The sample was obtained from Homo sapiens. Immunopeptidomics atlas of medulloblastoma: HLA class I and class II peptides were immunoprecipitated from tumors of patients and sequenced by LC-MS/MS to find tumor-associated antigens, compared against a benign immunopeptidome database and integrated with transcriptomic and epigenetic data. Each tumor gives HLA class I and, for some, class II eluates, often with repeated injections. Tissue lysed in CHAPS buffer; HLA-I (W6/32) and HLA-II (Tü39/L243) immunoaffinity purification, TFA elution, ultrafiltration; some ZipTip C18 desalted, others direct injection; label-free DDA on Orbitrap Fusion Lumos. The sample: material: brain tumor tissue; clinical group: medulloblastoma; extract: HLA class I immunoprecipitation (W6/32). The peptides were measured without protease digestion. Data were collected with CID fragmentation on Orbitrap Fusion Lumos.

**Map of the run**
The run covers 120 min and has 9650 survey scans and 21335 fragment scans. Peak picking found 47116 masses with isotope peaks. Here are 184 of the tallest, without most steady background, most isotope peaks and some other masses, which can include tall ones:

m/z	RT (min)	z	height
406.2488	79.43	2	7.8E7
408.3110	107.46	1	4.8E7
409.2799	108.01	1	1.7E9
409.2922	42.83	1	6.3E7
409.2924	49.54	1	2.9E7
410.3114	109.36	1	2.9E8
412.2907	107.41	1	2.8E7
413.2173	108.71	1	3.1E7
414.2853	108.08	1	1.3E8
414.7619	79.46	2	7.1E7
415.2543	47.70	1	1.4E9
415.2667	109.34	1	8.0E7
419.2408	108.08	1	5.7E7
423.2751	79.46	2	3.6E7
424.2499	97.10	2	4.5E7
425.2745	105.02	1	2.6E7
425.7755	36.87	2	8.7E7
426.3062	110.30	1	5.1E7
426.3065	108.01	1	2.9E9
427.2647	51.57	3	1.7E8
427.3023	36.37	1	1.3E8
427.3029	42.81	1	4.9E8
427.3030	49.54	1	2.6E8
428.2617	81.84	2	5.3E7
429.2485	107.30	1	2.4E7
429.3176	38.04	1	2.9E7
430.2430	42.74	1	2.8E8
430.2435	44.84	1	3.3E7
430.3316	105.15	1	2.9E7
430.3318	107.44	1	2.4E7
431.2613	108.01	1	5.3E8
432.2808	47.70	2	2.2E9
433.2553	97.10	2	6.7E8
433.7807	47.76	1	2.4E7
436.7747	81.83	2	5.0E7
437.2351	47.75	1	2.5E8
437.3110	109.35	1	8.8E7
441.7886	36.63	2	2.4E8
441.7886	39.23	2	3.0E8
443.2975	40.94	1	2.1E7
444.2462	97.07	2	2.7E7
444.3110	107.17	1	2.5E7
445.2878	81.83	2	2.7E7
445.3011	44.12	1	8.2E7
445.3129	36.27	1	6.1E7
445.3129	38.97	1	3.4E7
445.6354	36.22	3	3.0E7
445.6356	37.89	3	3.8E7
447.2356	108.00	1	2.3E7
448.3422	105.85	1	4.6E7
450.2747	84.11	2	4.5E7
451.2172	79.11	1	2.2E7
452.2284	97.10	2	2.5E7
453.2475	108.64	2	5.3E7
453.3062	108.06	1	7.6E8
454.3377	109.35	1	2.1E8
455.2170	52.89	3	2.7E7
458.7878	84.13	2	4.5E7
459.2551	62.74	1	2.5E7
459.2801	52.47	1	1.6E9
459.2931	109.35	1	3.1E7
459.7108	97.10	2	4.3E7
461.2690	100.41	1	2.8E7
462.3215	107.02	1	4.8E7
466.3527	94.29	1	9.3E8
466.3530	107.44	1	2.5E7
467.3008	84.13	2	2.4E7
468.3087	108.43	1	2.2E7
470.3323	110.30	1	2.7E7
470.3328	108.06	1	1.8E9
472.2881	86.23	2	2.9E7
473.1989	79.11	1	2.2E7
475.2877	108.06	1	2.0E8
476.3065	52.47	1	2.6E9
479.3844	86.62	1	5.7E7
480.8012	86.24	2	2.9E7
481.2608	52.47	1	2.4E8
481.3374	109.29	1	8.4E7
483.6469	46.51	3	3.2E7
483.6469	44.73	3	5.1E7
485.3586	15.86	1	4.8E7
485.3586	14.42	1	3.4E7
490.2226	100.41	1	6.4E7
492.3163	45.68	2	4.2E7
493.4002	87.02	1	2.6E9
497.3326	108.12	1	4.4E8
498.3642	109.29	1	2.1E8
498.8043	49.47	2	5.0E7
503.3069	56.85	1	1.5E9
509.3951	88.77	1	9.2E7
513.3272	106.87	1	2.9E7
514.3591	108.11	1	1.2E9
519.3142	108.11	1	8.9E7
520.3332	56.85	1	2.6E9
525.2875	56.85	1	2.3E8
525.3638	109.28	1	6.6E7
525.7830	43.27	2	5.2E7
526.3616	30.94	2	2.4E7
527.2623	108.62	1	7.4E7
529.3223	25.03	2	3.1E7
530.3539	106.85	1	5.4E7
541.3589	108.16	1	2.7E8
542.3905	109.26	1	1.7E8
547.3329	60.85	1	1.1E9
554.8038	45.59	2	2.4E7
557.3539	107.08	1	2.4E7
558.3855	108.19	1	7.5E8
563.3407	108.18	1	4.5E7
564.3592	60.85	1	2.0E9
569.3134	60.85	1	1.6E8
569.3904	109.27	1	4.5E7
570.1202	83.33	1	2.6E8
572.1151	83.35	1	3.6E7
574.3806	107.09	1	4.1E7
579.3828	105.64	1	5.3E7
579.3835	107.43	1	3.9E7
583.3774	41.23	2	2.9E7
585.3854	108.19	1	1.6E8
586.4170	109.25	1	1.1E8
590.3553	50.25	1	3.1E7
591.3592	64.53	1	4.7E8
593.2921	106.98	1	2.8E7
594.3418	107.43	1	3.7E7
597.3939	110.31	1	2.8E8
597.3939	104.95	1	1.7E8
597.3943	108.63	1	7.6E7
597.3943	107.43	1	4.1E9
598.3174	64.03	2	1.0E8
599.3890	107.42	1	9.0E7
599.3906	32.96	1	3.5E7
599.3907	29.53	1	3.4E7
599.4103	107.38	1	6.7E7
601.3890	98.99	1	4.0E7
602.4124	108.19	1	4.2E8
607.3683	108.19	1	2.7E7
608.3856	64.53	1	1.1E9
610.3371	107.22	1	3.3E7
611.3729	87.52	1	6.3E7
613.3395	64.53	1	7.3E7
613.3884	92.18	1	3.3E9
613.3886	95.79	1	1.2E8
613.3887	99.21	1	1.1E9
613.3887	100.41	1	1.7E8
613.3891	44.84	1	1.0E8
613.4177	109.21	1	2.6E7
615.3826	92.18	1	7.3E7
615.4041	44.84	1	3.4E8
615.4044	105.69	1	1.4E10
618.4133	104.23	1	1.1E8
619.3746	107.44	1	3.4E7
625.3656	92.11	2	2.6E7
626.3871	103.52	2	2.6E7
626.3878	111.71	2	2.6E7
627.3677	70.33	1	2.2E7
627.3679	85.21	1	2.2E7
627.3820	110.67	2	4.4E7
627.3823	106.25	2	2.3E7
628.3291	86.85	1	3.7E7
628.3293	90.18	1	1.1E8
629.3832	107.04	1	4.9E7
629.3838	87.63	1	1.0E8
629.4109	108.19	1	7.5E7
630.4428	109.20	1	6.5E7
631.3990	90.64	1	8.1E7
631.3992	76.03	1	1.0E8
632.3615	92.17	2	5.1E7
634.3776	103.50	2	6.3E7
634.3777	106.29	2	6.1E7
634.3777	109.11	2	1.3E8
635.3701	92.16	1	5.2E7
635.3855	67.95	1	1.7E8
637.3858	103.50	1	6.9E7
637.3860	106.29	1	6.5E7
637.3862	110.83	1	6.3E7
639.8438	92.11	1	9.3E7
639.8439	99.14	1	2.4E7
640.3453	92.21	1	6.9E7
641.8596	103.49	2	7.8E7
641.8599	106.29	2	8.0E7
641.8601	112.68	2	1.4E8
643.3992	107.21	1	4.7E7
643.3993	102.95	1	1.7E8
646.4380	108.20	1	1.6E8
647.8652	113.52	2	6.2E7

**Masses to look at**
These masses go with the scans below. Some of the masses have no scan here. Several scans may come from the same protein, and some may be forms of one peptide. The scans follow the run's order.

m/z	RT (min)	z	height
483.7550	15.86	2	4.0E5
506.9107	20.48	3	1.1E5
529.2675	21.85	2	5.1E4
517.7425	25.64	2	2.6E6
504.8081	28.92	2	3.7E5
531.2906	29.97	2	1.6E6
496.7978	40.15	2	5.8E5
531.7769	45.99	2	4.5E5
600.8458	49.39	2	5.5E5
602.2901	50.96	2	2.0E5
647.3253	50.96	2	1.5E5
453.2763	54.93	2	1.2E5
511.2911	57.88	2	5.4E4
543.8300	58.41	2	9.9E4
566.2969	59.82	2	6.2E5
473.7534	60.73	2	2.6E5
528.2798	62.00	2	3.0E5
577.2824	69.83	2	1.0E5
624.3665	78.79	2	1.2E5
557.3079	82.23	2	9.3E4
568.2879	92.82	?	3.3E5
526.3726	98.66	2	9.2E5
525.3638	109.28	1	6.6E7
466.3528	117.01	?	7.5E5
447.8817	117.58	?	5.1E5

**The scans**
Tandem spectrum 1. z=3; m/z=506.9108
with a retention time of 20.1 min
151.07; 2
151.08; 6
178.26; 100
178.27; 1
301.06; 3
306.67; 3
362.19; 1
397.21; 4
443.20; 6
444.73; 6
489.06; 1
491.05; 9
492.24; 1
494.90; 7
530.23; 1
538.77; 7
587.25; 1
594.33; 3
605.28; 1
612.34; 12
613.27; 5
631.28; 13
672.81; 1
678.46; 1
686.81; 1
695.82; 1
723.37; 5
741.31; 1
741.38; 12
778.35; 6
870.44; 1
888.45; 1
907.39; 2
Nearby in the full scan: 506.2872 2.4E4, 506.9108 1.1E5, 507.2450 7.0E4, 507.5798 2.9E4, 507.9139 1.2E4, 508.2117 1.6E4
Putative peptide: NRGDSTFESKSYK
Est. probability: 99%
Labelled peaks: 306.67: y(5)^2, 362.19: y(6)-H2O^2, 397.21: y(3), 443.20: b(4), 444.73: y(7)^2, 530.23: b(5), 538.77: y(9)^2, 594.33: y(5)-H2O, 605.28: b(11)^2, 612.34: y(5), 613.27: b(6)-H2O, 631.28: b(6), 686.81: b(12)^2, 723.37: y(6)-H2O, 741.38: y(6), 778.35: b(7), 870.44: y(7)-H2O, 888.45: y(7), 907.39: b(8)

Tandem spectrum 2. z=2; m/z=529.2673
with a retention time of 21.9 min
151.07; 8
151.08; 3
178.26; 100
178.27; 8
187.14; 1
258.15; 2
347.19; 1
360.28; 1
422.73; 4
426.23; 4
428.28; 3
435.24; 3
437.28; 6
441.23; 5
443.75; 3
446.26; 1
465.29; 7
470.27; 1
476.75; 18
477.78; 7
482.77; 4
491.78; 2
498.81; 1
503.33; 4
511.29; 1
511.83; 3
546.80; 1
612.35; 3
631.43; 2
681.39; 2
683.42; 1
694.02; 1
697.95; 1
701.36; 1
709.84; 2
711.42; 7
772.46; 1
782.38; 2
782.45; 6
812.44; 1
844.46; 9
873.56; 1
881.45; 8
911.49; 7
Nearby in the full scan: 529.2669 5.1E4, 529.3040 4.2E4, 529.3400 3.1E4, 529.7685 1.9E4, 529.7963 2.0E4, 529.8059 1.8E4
Putative peptide: unknown

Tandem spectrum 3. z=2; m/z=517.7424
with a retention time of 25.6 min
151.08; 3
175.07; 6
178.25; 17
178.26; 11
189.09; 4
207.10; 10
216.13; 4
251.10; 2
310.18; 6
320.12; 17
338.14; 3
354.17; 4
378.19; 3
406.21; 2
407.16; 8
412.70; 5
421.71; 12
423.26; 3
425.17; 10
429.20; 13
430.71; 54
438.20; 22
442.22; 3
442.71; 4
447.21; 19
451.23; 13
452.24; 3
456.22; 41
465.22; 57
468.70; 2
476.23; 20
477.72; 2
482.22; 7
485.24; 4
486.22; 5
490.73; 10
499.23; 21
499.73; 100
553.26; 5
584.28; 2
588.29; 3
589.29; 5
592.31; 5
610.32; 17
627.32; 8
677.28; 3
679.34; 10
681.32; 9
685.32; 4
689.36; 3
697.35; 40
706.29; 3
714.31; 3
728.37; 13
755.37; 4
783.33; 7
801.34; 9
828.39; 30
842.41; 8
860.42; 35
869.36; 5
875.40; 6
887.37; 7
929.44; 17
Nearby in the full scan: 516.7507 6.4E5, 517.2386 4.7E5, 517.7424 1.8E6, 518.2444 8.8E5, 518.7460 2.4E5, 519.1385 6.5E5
Putative peptide: SSYSKQFTS
Est. probability: 99%
Labelled peaks: 175.07: b(2), 189.09: y(2)-H2O, 207.10: y(2), 216.13: int SK, 251.10: int SY, 320.12: b(3)-H2O, 338.14: b(3), 354.17: y(3), 407.16: b(4)-H2O, 421.71: y(7)-H2O^2, 425.17: b(4), 430.71: y(7)^2, 456.22: b(8)-H2O^2, 465.22: b(8)^2, 482.22: y(4), 553.26: b(5), 592.31: y(5)-H2O, 610.32: y(5), 679.34: y(6)-H2O, 681.32: b(6), 697.35: y(6), 828.39: b(7), 842.41: y(7)-H2O, 860.42: y(7), 929.44: b(8)

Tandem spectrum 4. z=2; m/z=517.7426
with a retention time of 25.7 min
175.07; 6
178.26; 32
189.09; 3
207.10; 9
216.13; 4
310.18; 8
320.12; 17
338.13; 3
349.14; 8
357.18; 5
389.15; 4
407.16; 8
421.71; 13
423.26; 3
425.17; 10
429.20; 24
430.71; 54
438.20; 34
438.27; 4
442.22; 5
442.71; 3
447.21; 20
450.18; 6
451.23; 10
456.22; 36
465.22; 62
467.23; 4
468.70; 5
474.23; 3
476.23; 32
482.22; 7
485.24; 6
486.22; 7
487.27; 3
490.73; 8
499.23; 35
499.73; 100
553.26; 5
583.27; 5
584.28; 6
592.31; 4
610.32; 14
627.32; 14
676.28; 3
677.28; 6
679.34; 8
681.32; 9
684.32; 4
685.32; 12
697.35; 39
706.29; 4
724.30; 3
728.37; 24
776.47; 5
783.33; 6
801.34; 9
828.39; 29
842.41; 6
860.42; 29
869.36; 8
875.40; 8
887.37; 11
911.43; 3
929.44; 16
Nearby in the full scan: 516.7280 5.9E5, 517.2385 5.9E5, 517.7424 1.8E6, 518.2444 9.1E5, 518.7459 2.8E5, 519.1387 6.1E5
Same precursor as scan 3 and at about the same time. Recurring here: that scan's b(8), b(8)^2, y(2), y(4), y(5), y(6), y(7) and y(7)^2.
Putative peptide: SSYSKQFTS
Est. probability: 99%
Labelled peaks: 175.07: b(2), 189.09: y(2)-H2O, 207.10: y(2), 216.13: int SK, 320.12: b(3)-H2O, 338.13: b(3), 407.16: b(4)-H2O, 421.71: y(7)-H2O^2, 425.17: b(4), 430.71: y(7)^2, 456.22: b(8)-H2O^2, 465.22: b(8)^2, 474.23: y(8)^2, 482.22: y(4), 553.26: b(5), 592.31: y(5)-H2O, 610.32: y(5), 679.34: y(6)-H2O, 681.32: b(6), 697.35: y(6), 828.39: b(7), 842.41: y(7)-H2O, 860.42: y(7), 911.43: b(8)-H2O, 929.44: b(8)

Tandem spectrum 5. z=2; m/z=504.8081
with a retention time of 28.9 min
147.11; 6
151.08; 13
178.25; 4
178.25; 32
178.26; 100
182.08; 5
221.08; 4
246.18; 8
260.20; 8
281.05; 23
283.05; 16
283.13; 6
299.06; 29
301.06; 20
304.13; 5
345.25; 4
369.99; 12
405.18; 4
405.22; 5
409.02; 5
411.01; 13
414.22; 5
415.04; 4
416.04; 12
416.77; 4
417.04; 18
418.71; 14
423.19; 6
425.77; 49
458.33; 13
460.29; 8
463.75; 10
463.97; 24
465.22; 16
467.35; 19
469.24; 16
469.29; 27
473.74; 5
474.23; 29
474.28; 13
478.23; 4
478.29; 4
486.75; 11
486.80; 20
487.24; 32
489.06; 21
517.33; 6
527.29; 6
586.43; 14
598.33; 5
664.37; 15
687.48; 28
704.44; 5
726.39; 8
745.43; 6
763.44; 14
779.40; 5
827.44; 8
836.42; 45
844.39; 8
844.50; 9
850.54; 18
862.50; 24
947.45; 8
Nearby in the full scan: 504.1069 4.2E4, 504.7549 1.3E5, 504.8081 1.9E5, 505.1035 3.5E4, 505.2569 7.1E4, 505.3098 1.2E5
Putative peptide: ASYTKIVVK
Est. probability: 99%
Labelled peaks: 147.11: y(1), 246.18: y(2), 304.13: b(3)-H2O, 345.25: y(3), 405.18: b(4)-H2O, 416.77: y(7)-H2O^2, 423.19: b(4), 425.77: y(7)^2, 458.33: y(4), 460.29: y(8)-H2O^2, 469.29: y(8)^2, 586.43: y(5), 664.37: b(6), 687.48: y(6), 745.43: b(7)-H2O, 763.44: b(7), 844.50: b(8)-H2O, 850.54: y(7), 862.50: b(8)

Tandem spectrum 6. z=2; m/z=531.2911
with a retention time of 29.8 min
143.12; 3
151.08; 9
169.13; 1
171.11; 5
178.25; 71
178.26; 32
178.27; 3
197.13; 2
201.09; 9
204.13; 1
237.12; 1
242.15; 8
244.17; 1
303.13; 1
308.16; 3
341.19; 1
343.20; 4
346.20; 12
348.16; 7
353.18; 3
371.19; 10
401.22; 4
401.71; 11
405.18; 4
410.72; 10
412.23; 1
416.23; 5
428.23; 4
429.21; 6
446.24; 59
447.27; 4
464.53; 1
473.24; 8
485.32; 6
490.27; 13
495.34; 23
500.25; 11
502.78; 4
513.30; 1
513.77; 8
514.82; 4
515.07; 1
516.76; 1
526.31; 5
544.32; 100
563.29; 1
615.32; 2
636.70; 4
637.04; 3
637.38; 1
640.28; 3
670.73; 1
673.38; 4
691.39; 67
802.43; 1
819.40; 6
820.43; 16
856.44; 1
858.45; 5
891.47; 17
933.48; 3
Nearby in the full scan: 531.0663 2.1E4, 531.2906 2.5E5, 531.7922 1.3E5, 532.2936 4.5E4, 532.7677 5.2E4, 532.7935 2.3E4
Putative peptide: GIAEFPSRGK
Est. probability: 99%
Labelled peaks: 143.12: a(2), 171.11: b(2), 201.09: int AE, 204.13: y(2), 242.15: b(3), 341.19: int PSR, 343.20: a(4), 346.20: y(6)^2, 348.16: int AEF, 353.18: b(4)-H2O, 371.19: b(4), 401.71: y(7)-H2O^2, 410.72: y(7)^2, 446.24: y(8)^2, 447.27: y(4), 500.25: b(5)-H2O, 502.78: y(9)^2, 526.31: y(5)-H2O, 544.32: y(5), 615.32: b(6), 673.38: y(6)-H2O, 691.39: y(6), 802.43: y(7)-H2O, 820.43: y(7), 858.45: b(8), 891.47: y(8)

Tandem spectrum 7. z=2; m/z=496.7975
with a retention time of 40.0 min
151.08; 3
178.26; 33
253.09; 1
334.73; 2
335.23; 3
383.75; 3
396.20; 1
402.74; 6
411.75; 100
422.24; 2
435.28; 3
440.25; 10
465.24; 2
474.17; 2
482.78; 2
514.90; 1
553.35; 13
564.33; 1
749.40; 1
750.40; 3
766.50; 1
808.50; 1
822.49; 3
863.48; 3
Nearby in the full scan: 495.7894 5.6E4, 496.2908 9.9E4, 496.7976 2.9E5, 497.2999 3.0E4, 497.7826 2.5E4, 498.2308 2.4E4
Putative peptide: none found

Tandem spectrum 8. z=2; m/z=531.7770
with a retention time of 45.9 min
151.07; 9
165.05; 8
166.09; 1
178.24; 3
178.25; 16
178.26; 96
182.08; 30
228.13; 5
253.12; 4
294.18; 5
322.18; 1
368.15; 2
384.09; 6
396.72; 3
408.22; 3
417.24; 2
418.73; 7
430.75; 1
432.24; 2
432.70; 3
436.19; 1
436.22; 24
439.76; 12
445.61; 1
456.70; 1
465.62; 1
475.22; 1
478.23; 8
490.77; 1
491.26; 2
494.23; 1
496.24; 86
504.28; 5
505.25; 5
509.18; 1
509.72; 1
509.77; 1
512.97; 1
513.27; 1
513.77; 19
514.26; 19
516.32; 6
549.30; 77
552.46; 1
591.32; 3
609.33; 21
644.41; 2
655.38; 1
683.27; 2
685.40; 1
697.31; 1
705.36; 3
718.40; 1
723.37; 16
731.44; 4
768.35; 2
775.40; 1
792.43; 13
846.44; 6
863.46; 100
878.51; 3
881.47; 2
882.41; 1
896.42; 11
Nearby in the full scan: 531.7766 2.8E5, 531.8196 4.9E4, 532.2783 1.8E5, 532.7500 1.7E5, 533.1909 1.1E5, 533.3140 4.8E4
Putative peptide: EPLNIKDAY
Est. probability: 99%
Labelled peaks: 182.08: y(1), 228.13: int LN, 253.12: y(2), 322.18: b(3)-H2O, 368.15: y(3), 396.72: b(7)-H2O^2, 418.73: y(7)^2, 432.24: b(8)-H2O^2, 436.22: b(4)-H2O, 478.23: y(4)-H2O, 496.24: y(4), 549.30: b(5)-H2O, 591.32: y(5)-H2O, 609.33: y(5), 705.36: y(6)-H2O, 723.37: y(6), 792.43: b(7)-H2O, 863.46: b(8)-H2O, 881.47: b(8)

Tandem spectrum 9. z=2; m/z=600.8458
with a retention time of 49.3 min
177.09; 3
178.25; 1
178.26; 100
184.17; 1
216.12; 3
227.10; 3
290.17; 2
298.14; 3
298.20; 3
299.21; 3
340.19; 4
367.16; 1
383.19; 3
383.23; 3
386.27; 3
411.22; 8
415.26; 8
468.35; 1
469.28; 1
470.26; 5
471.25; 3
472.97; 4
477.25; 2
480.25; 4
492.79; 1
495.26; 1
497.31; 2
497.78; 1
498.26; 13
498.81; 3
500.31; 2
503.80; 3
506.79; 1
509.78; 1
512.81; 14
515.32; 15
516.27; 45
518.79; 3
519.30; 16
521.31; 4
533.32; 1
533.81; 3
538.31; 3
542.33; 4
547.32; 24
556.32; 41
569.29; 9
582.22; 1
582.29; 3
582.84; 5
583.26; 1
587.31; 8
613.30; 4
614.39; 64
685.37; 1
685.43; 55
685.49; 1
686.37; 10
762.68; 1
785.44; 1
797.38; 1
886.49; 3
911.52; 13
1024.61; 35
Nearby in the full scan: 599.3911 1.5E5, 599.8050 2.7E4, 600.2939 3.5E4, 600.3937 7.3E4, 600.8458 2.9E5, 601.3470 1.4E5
Putative peptide: KSVTVVAPELSA
Est. probability: 99%
Labelled peaks: 177.09: y(2), 227.10: int PE, 290.17: y(3), 298.14: int APE, 340.19: int PEL, 383.23: b(8)-NH3^2, 411.22: int APEL, 497.31: b(5)-H2O, 498.26: y(5)-H2O, 503.80: b(10)-H2O^2, 512.81: b(10)^2, 515.32: b(5), 516.27: y(5), 547.32: b(11)-H2O^2, 556.32: b(11)^2, 569.29: y(6)-H2O, 587.31: y(6), 614.39: b(6), 685.43: b(7), 686.37: y(7), 785.44: y(8), 886.49: y(9), 911.52: b(9), 1024.61: b(10)

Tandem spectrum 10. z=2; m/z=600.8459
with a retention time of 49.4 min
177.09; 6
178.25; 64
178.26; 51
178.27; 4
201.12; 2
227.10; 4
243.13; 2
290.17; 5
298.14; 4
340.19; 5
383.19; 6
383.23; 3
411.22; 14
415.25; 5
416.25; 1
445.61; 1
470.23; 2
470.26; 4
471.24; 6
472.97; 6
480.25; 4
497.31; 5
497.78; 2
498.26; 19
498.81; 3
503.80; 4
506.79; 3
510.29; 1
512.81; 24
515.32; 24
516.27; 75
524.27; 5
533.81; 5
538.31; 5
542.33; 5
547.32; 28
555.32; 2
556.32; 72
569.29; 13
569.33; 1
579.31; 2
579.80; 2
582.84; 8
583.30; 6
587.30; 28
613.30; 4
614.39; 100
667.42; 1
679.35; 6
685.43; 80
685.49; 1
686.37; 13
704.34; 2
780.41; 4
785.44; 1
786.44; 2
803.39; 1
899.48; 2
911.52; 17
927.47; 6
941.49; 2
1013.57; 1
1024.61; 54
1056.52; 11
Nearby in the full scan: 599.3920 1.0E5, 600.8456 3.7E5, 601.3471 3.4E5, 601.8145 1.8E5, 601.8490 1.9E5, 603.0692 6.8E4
Same precursor as scan 9 and at about the same time. Recurring here: scan 9's b(10)^2, b(11)^2, y(2), y(3), y(5), y(6), y(7) and y(8).
Putative peptide: KSVTVVAPELSA
Est. probability: 99%
Labelled peaks: 177.09: y(2), 201.12: int VT, 227.10: int PE, 243.13: int EL, 290.17: y(3), 298.14: int APE, 340.19: int PEL, 383.23: b(8)-NH3^2, 411.22: int APEL, 416.25: b(4), 497.31: b(5)-H2O, 498.26: y(5)-H2O, 503.80: b(10)-H2O^2, 512.81: b(10)^2, 515.32: b(5), 516.27: y(5), 547.32: b(11)-H2O^2, 556.32: b(11)^2, 569.29: y(6)-H2O, 587.30: y(6), 614.39: b(6), 667.42: b(7)-H2O, 685.43: b(7), 686.37: y(7), 785.44: y(8), 911.52: b(9), 1024.61: b(10)

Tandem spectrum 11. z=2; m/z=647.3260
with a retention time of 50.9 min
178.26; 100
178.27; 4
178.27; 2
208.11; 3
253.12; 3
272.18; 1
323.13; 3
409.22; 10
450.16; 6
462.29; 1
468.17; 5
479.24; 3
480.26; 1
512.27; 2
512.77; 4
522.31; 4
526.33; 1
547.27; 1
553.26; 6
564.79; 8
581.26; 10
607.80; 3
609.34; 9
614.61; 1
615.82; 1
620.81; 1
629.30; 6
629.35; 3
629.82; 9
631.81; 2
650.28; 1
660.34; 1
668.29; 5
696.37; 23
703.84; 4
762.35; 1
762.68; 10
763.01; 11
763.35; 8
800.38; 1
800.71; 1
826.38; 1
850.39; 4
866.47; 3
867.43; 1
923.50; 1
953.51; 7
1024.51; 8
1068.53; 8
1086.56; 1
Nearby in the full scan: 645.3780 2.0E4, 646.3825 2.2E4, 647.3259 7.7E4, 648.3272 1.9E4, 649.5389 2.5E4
Putative peptide: QPDSGISSIRSF
Est. probability: 99%
Labelled peaks: 208.11: b(2)-H2O, 253.12: y(2), 323.13: b(3)-H2O, 409.22: y(3), 468.17: b(5)-NH3, 512.27: b(10)-H2O^2, 522.31: y(4), 564.79: b(11)^2, 581.26: b(6)-NH3, 609.34: y(5), 668.29: b(7)-NH3, 696.37: y(6), 866.47: y(8), 867.43: b(9)-H2O, 953.51: y(9), 1024.51: b(10)-NH3, 1068.53: y(10)

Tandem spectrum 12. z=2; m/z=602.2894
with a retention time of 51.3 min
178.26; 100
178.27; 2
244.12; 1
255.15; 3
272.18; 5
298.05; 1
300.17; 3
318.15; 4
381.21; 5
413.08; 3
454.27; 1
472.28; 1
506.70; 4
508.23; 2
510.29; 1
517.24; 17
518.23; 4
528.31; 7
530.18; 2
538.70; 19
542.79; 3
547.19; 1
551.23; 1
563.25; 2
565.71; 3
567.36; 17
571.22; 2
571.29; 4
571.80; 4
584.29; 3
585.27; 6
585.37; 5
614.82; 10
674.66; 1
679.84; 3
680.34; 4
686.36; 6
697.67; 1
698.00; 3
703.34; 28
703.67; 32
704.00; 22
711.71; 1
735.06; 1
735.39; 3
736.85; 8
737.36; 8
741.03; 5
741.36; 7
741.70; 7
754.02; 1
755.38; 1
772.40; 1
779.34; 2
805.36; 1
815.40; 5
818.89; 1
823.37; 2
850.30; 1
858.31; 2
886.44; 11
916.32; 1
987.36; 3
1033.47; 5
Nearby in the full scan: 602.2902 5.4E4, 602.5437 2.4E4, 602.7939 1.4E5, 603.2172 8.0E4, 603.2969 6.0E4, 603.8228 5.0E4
Putative peptide: AVM(+15.99)AESAFSFK
Est. probability: 90%
Labelled peaks: 318.15: b(3), 381.21: y(3), 508.23: y(9)-H2O^2, 517.24: y(9)^2, 518.23: b(5), 686.36: y(6), 805.36: b(8)-H2O, 815.40: y(7), 823.37: b(8), 886.44: y(8), 1033.47: y(9)

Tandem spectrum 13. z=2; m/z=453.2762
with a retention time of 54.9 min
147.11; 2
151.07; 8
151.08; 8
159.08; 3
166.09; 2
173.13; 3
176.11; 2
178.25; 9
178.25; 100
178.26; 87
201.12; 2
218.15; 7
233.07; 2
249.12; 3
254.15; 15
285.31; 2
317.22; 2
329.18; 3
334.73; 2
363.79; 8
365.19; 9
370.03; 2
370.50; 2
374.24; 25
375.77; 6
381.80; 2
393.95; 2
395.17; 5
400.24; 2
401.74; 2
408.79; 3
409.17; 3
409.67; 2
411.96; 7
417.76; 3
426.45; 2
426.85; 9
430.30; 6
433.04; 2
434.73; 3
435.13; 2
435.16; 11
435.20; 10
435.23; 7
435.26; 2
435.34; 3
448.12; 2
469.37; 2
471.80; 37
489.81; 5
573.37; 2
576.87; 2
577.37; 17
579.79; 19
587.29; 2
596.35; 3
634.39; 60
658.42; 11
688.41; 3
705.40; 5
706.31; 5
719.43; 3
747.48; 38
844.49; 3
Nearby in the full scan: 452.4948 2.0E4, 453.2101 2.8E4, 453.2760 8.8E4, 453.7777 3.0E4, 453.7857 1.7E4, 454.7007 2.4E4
Putative peptide: ASLGFLVAK
Est. probability: 99%
Labelled peaks: 147.11: y(1), 159.08: b(2), 201.12: y(2)-NH3, 218.15: y(2), 254.15: b(3)-H2O, 317.22: y(3), 329.18: b(4), 374.24: y(7)^2, 417.76: y(8)^2, 430.30: y(4), 577.37: y(5), 634.39: y(6), 688.41: b(7), 747.48: y(7)

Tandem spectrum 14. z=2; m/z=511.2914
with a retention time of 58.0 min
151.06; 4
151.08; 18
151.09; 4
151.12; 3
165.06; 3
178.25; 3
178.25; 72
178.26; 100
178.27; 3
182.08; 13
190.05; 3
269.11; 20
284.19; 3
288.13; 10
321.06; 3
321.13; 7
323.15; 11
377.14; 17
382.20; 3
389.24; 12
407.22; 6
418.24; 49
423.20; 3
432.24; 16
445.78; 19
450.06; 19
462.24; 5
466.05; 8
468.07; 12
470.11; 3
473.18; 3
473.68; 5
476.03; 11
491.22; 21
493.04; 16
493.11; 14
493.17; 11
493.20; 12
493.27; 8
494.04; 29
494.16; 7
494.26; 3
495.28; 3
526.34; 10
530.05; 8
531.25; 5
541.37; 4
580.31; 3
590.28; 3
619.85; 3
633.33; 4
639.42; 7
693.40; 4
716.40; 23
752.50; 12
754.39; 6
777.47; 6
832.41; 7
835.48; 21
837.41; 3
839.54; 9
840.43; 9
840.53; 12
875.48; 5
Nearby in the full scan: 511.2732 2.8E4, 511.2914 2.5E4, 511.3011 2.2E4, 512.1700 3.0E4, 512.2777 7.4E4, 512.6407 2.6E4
Putative peptide: SVFM(+15.99)APILK
Est. probability: 45%
Not ruled out: DVRRLLSY [15%]
Labelled peaks, taking the likeliest candidate: 418.24: y(7)^2, 541.37: y(5), 835.48: y(7), 875.48: b(8)

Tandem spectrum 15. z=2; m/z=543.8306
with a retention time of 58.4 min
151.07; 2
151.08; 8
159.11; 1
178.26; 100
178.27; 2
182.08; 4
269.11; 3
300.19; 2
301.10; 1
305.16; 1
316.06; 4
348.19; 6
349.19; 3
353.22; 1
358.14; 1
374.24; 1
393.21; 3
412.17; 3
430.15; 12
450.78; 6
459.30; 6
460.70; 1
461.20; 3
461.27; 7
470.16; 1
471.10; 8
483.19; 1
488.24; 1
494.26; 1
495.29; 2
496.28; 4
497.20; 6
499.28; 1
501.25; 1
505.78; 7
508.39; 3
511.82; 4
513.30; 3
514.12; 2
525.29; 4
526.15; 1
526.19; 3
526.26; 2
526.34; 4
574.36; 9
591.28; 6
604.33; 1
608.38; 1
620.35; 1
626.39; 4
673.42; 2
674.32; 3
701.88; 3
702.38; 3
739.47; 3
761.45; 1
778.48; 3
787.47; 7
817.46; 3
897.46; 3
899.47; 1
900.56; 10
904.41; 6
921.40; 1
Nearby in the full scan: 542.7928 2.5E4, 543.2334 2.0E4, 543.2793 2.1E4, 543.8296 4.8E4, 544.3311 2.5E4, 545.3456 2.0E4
Putative peptide: SVINVLINSK
Est. probability: 99%
Labelled peaks: 159.11: a(2), 300.19: b(3), 348.19: y(3), 450.78: y(8)^2, 461.27: y(4), 495.29: b(5)-H2O, 496.28: b(5)-NH3, 513.30: b(5), 574.36: y(5), 608.38: b(6)-H2O, 626.39: b(6), 673.42: y(6), 739.47: b(7), 787.47: y(7), 900.56: y(8)

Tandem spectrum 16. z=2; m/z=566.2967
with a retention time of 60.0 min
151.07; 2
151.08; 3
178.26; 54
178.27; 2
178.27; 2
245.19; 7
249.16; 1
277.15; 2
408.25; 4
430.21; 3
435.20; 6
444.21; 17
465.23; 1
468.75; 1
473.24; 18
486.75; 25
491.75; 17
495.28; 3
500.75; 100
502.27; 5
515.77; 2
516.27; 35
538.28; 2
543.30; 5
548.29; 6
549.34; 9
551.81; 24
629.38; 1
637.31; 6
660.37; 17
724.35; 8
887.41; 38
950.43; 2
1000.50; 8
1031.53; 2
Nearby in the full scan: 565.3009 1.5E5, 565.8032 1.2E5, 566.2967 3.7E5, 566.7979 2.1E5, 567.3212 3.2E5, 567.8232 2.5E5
Putative peptide: M(+15.99)RYVASYLL
Est. probability: 99%
Labelled peaks: 245.19: y(2), 249.16: int YL-CO, 277.15: int YL, 408.25: y(3), 435.20: b(7)-H2O^2, 444.21: b(7)^2, 491.75: b(8)-H2O^2, 495.28: y(4), 500.75: b(8)^2, 637.31: b(5), 724.35: b(6), 887.41: b(7), 1000.50: b(8)

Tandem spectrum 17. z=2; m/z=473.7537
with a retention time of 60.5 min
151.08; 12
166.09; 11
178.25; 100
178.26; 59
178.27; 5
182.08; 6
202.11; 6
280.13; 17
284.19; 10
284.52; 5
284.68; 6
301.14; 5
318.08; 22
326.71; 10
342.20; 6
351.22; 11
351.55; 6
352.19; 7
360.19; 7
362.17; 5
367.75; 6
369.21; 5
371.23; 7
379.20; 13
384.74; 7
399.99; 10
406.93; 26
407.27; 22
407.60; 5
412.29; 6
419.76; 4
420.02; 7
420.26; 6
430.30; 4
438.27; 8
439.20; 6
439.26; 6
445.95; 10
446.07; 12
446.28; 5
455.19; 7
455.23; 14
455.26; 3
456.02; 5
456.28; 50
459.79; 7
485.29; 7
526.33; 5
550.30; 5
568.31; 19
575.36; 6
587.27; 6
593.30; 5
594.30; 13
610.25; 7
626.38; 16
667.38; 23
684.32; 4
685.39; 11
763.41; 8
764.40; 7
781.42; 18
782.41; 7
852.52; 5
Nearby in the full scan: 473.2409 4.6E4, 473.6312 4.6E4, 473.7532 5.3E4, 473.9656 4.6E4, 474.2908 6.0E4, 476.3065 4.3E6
Putative peptide: QPASAIVNF
Est. probability: 99%
Labelled peaks: 166.09: y(1), 280.13: y(2), 362.17: y(3)-NH3, 379.20: y(3), 455.23: b(5), 550.30: b(6)-H2O, 568.31: b(6), 667.38: b(7), 763.41: b(8)-H2O, 781.42: b(8)

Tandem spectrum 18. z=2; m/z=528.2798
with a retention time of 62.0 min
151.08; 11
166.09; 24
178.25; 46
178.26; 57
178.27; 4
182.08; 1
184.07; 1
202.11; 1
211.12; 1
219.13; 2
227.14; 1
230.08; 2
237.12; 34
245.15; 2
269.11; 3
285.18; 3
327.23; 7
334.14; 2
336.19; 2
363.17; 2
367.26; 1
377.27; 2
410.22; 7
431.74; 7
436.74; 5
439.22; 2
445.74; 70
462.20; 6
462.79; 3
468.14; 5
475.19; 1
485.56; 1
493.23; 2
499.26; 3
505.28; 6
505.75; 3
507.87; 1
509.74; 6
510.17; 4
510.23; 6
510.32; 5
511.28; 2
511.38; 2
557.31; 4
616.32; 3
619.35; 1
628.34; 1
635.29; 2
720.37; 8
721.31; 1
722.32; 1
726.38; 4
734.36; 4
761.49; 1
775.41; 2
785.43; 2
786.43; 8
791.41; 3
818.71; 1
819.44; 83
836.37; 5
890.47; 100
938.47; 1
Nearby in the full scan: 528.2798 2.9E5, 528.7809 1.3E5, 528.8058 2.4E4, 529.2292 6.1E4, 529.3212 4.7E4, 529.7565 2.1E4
Putative peptide: ARLTDYVAF
Est. probability: 98%
Labelled peaks: 166.09: y(1), 211.12: b(2)-NH3, 237.12: y(2), 336.19: y(3), 410.22: b(7)^2, 436.74: b(8)-H2O^2, 445.74: b(8)^2, 493.23: int LTDY, 499.26: y(4), 557.31: b(5), 720.37: b(6), 819.44: b(7), 890.47: b(8)

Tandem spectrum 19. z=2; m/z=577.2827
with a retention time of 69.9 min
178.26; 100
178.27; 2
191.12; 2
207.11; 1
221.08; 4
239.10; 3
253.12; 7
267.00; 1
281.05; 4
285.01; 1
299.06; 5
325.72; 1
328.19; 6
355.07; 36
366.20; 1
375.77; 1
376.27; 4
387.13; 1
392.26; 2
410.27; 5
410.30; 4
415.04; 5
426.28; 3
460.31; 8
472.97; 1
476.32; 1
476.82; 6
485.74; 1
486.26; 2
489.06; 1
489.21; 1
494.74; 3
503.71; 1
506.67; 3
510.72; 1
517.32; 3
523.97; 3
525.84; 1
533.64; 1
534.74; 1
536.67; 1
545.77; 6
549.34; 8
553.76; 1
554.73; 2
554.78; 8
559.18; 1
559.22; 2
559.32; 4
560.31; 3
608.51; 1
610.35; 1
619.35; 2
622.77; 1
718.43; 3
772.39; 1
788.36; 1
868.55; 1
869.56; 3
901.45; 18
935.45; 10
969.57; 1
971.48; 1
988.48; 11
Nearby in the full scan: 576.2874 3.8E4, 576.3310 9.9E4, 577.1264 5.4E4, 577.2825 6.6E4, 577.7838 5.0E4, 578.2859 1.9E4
Putative peptide: FAYKDYLSF
Est. probability: 99%
Labelled peaks: 191.12: a(2), 253.12: y(2), 366.20: y(3), 485.74: b(8)-H2O^2, 494.74: b(8)^2, 772.39: y(6), 788.36: b(6), 901.45: b(7), 935.45: y(7), 988.48: b(8)

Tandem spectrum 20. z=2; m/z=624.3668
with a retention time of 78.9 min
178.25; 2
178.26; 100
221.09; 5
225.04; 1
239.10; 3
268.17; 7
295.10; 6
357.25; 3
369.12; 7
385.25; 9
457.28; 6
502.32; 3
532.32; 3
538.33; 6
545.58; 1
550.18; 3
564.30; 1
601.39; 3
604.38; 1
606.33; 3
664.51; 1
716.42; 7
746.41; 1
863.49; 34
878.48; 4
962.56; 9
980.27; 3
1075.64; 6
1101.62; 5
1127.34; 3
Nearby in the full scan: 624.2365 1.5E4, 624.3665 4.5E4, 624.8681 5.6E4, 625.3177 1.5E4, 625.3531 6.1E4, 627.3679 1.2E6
Putative peptide: ATLVFDVELLK
Est. probability: 99%
Labelled peaks: 268.17: b(3)-H2O, 357.25: a(4), 385.25: b(4), 502.32: y(4), 532.32: b(5), 538.33: y(9)^2, 601.39: y(5), 716.42: y(6), 746.41: b(7), 863.49: y(7), 962.56: y(8), 1075.64: y(9), 1101.62: b(10)

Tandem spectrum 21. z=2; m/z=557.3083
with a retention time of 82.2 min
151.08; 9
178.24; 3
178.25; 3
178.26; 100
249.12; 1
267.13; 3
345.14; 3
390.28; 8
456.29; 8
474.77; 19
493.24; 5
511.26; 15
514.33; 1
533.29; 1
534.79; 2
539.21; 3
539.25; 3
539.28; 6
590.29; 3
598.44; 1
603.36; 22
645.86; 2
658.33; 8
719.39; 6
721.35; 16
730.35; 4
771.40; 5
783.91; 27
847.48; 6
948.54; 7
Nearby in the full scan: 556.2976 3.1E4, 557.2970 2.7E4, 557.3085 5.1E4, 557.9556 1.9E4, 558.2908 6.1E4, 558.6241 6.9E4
Putative peptide: SRIVFPFTF
Est. probability: 99%
Labelled peaks: 249.12: y(2)-H2O, 267.13: y(2), 456.29: b(4), 474.77: b(8)^2, 493.24: y(4)-H2O, 511.26: y(4), 603.36: b(5), 658.33: y(5), 847.48: b(7), 948.54: b(8)

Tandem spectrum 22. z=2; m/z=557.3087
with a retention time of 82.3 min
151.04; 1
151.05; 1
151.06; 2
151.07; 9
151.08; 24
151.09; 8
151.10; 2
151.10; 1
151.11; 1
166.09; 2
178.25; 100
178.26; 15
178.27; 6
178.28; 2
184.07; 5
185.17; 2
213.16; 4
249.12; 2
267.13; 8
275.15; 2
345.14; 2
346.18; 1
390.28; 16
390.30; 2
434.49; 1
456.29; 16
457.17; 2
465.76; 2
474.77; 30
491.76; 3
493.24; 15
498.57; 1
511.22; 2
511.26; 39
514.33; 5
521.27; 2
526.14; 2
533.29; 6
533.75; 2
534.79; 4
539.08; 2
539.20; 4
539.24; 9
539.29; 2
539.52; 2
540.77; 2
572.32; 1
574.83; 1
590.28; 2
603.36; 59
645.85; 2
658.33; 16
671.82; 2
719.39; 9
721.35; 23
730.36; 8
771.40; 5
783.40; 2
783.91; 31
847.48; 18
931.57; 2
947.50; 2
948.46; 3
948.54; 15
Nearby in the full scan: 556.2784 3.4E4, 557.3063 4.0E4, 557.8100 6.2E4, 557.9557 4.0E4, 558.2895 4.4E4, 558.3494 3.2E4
The same precursor as scan 21 and at about the same time. Shared peaks include that scan's b(4), b(5), b(7), b(8), b(8)^2, y(2), y(4) and y(5).
Putative peptide: SRIVFPFTF
Est. probability: 99%
Labelled peaks: 166.09: y(1), 249.12: y(2)-H2O, 267.13: y(2), 346.18: int PFT, 456.29: b(4), 465.76: b(8)-H2O^2, 474.77: b(8)^2, 493.24: y(4)-H2O, 511.26: y(4), 603.36: b(5), 658.33: y(5), 847.48: b(7), 948.54: b(8)

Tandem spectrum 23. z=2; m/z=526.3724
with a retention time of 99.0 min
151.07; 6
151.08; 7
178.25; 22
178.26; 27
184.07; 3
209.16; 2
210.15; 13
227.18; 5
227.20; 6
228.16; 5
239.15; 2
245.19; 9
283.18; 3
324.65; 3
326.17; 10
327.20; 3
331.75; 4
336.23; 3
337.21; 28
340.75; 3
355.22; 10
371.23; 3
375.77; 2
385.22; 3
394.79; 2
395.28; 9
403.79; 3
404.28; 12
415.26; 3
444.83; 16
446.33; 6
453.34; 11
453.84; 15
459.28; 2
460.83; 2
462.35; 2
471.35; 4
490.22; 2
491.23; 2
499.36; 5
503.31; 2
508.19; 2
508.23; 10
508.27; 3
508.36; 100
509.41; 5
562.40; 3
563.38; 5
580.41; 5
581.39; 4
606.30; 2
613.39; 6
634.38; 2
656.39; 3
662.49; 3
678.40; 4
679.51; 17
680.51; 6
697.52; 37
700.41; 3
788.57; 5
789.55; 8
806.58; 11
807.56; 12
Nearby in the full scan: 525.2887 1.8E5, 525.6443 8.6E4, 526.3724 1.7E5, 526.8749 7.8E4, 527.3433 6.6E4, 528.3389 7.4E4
Putative peptide: unassigned

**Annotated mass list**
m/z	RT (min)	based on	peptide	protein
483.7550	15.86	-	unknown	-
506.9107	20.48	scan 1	NRGDSTFESKSYK	FGA
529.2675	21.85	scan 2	unknown	-
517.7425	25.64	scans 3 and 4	SSYSKQFTS	FGA
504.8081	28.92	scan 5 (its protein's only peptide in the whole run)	ASYTKIVVK	VPS53 (rests on one peptide)
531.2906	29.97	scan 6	GIAEFPSRGK	FGA
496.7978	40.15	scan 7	unknown	-
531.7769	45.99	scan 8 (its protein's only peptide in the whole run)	EPLNIKDAY	PDE5A (rests on one peptide)
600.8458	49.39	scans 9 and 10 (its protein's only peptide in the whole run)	KSVTVVAPELSA	EPB42 (rests on one peptide)
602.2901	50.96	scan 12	AVM(+15.99)AESAFSFK	COPS8
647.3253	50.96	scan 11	QPDSGISSIRSF	RPN1
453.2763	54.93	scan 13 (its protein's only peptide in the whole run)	ASLGFLVAK	ZNF517 (rests on one peptide)
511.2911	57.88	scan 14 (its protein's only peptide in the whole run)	SVFM(+15.99)APILK (only a guess)	SLC4A4, if the peptide is right (rests on one peptide)
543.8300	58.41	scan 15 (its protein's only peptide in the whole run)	SVINVLINSK	KIAA1549 (rests on one peptide)
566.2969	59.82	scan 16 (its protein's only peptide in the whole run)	M(+15.99)RYVASYLL	RPLP2 (rests on one peptide)
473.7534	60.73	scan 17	QPASAIVNF	TNS3 (or a close relative)
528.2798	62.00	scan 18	ARLTDYVAF	COPS8
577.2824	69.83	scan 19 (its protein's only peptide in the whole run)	FAYKDYLSF	DNAJC16 (rests on one peptide)
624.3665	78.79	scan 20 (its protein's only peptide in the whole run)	ATLVFDVELLK	FKBP1A (or a close relative) (rests on one peptide)
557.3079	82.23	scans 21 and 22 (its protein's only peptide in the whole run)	SRIVFPFTF	GABRB3 (rests on one peptide)
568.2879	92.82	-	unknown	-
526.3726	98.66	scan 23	unknown	-
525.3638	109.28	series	likely an ethoxylated polymer, one of a series with steps of C2H4O	-
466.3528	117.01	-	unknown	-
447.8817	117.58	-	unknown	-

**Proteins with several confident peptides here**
- Scans 1, 3, 4 and 6: 3 peptides of Fibrinogen alpha chain (FGA, P02671). These scans cover residues 566-575, 577-585 and 590-602 of its 866 residues.
- Scans 12 and 18: 2 peptides of COP9 signalosome complex subunit 8 (COPS8, Q99627). These scans cover residues 4-14 and 198-206 of its 209 residues.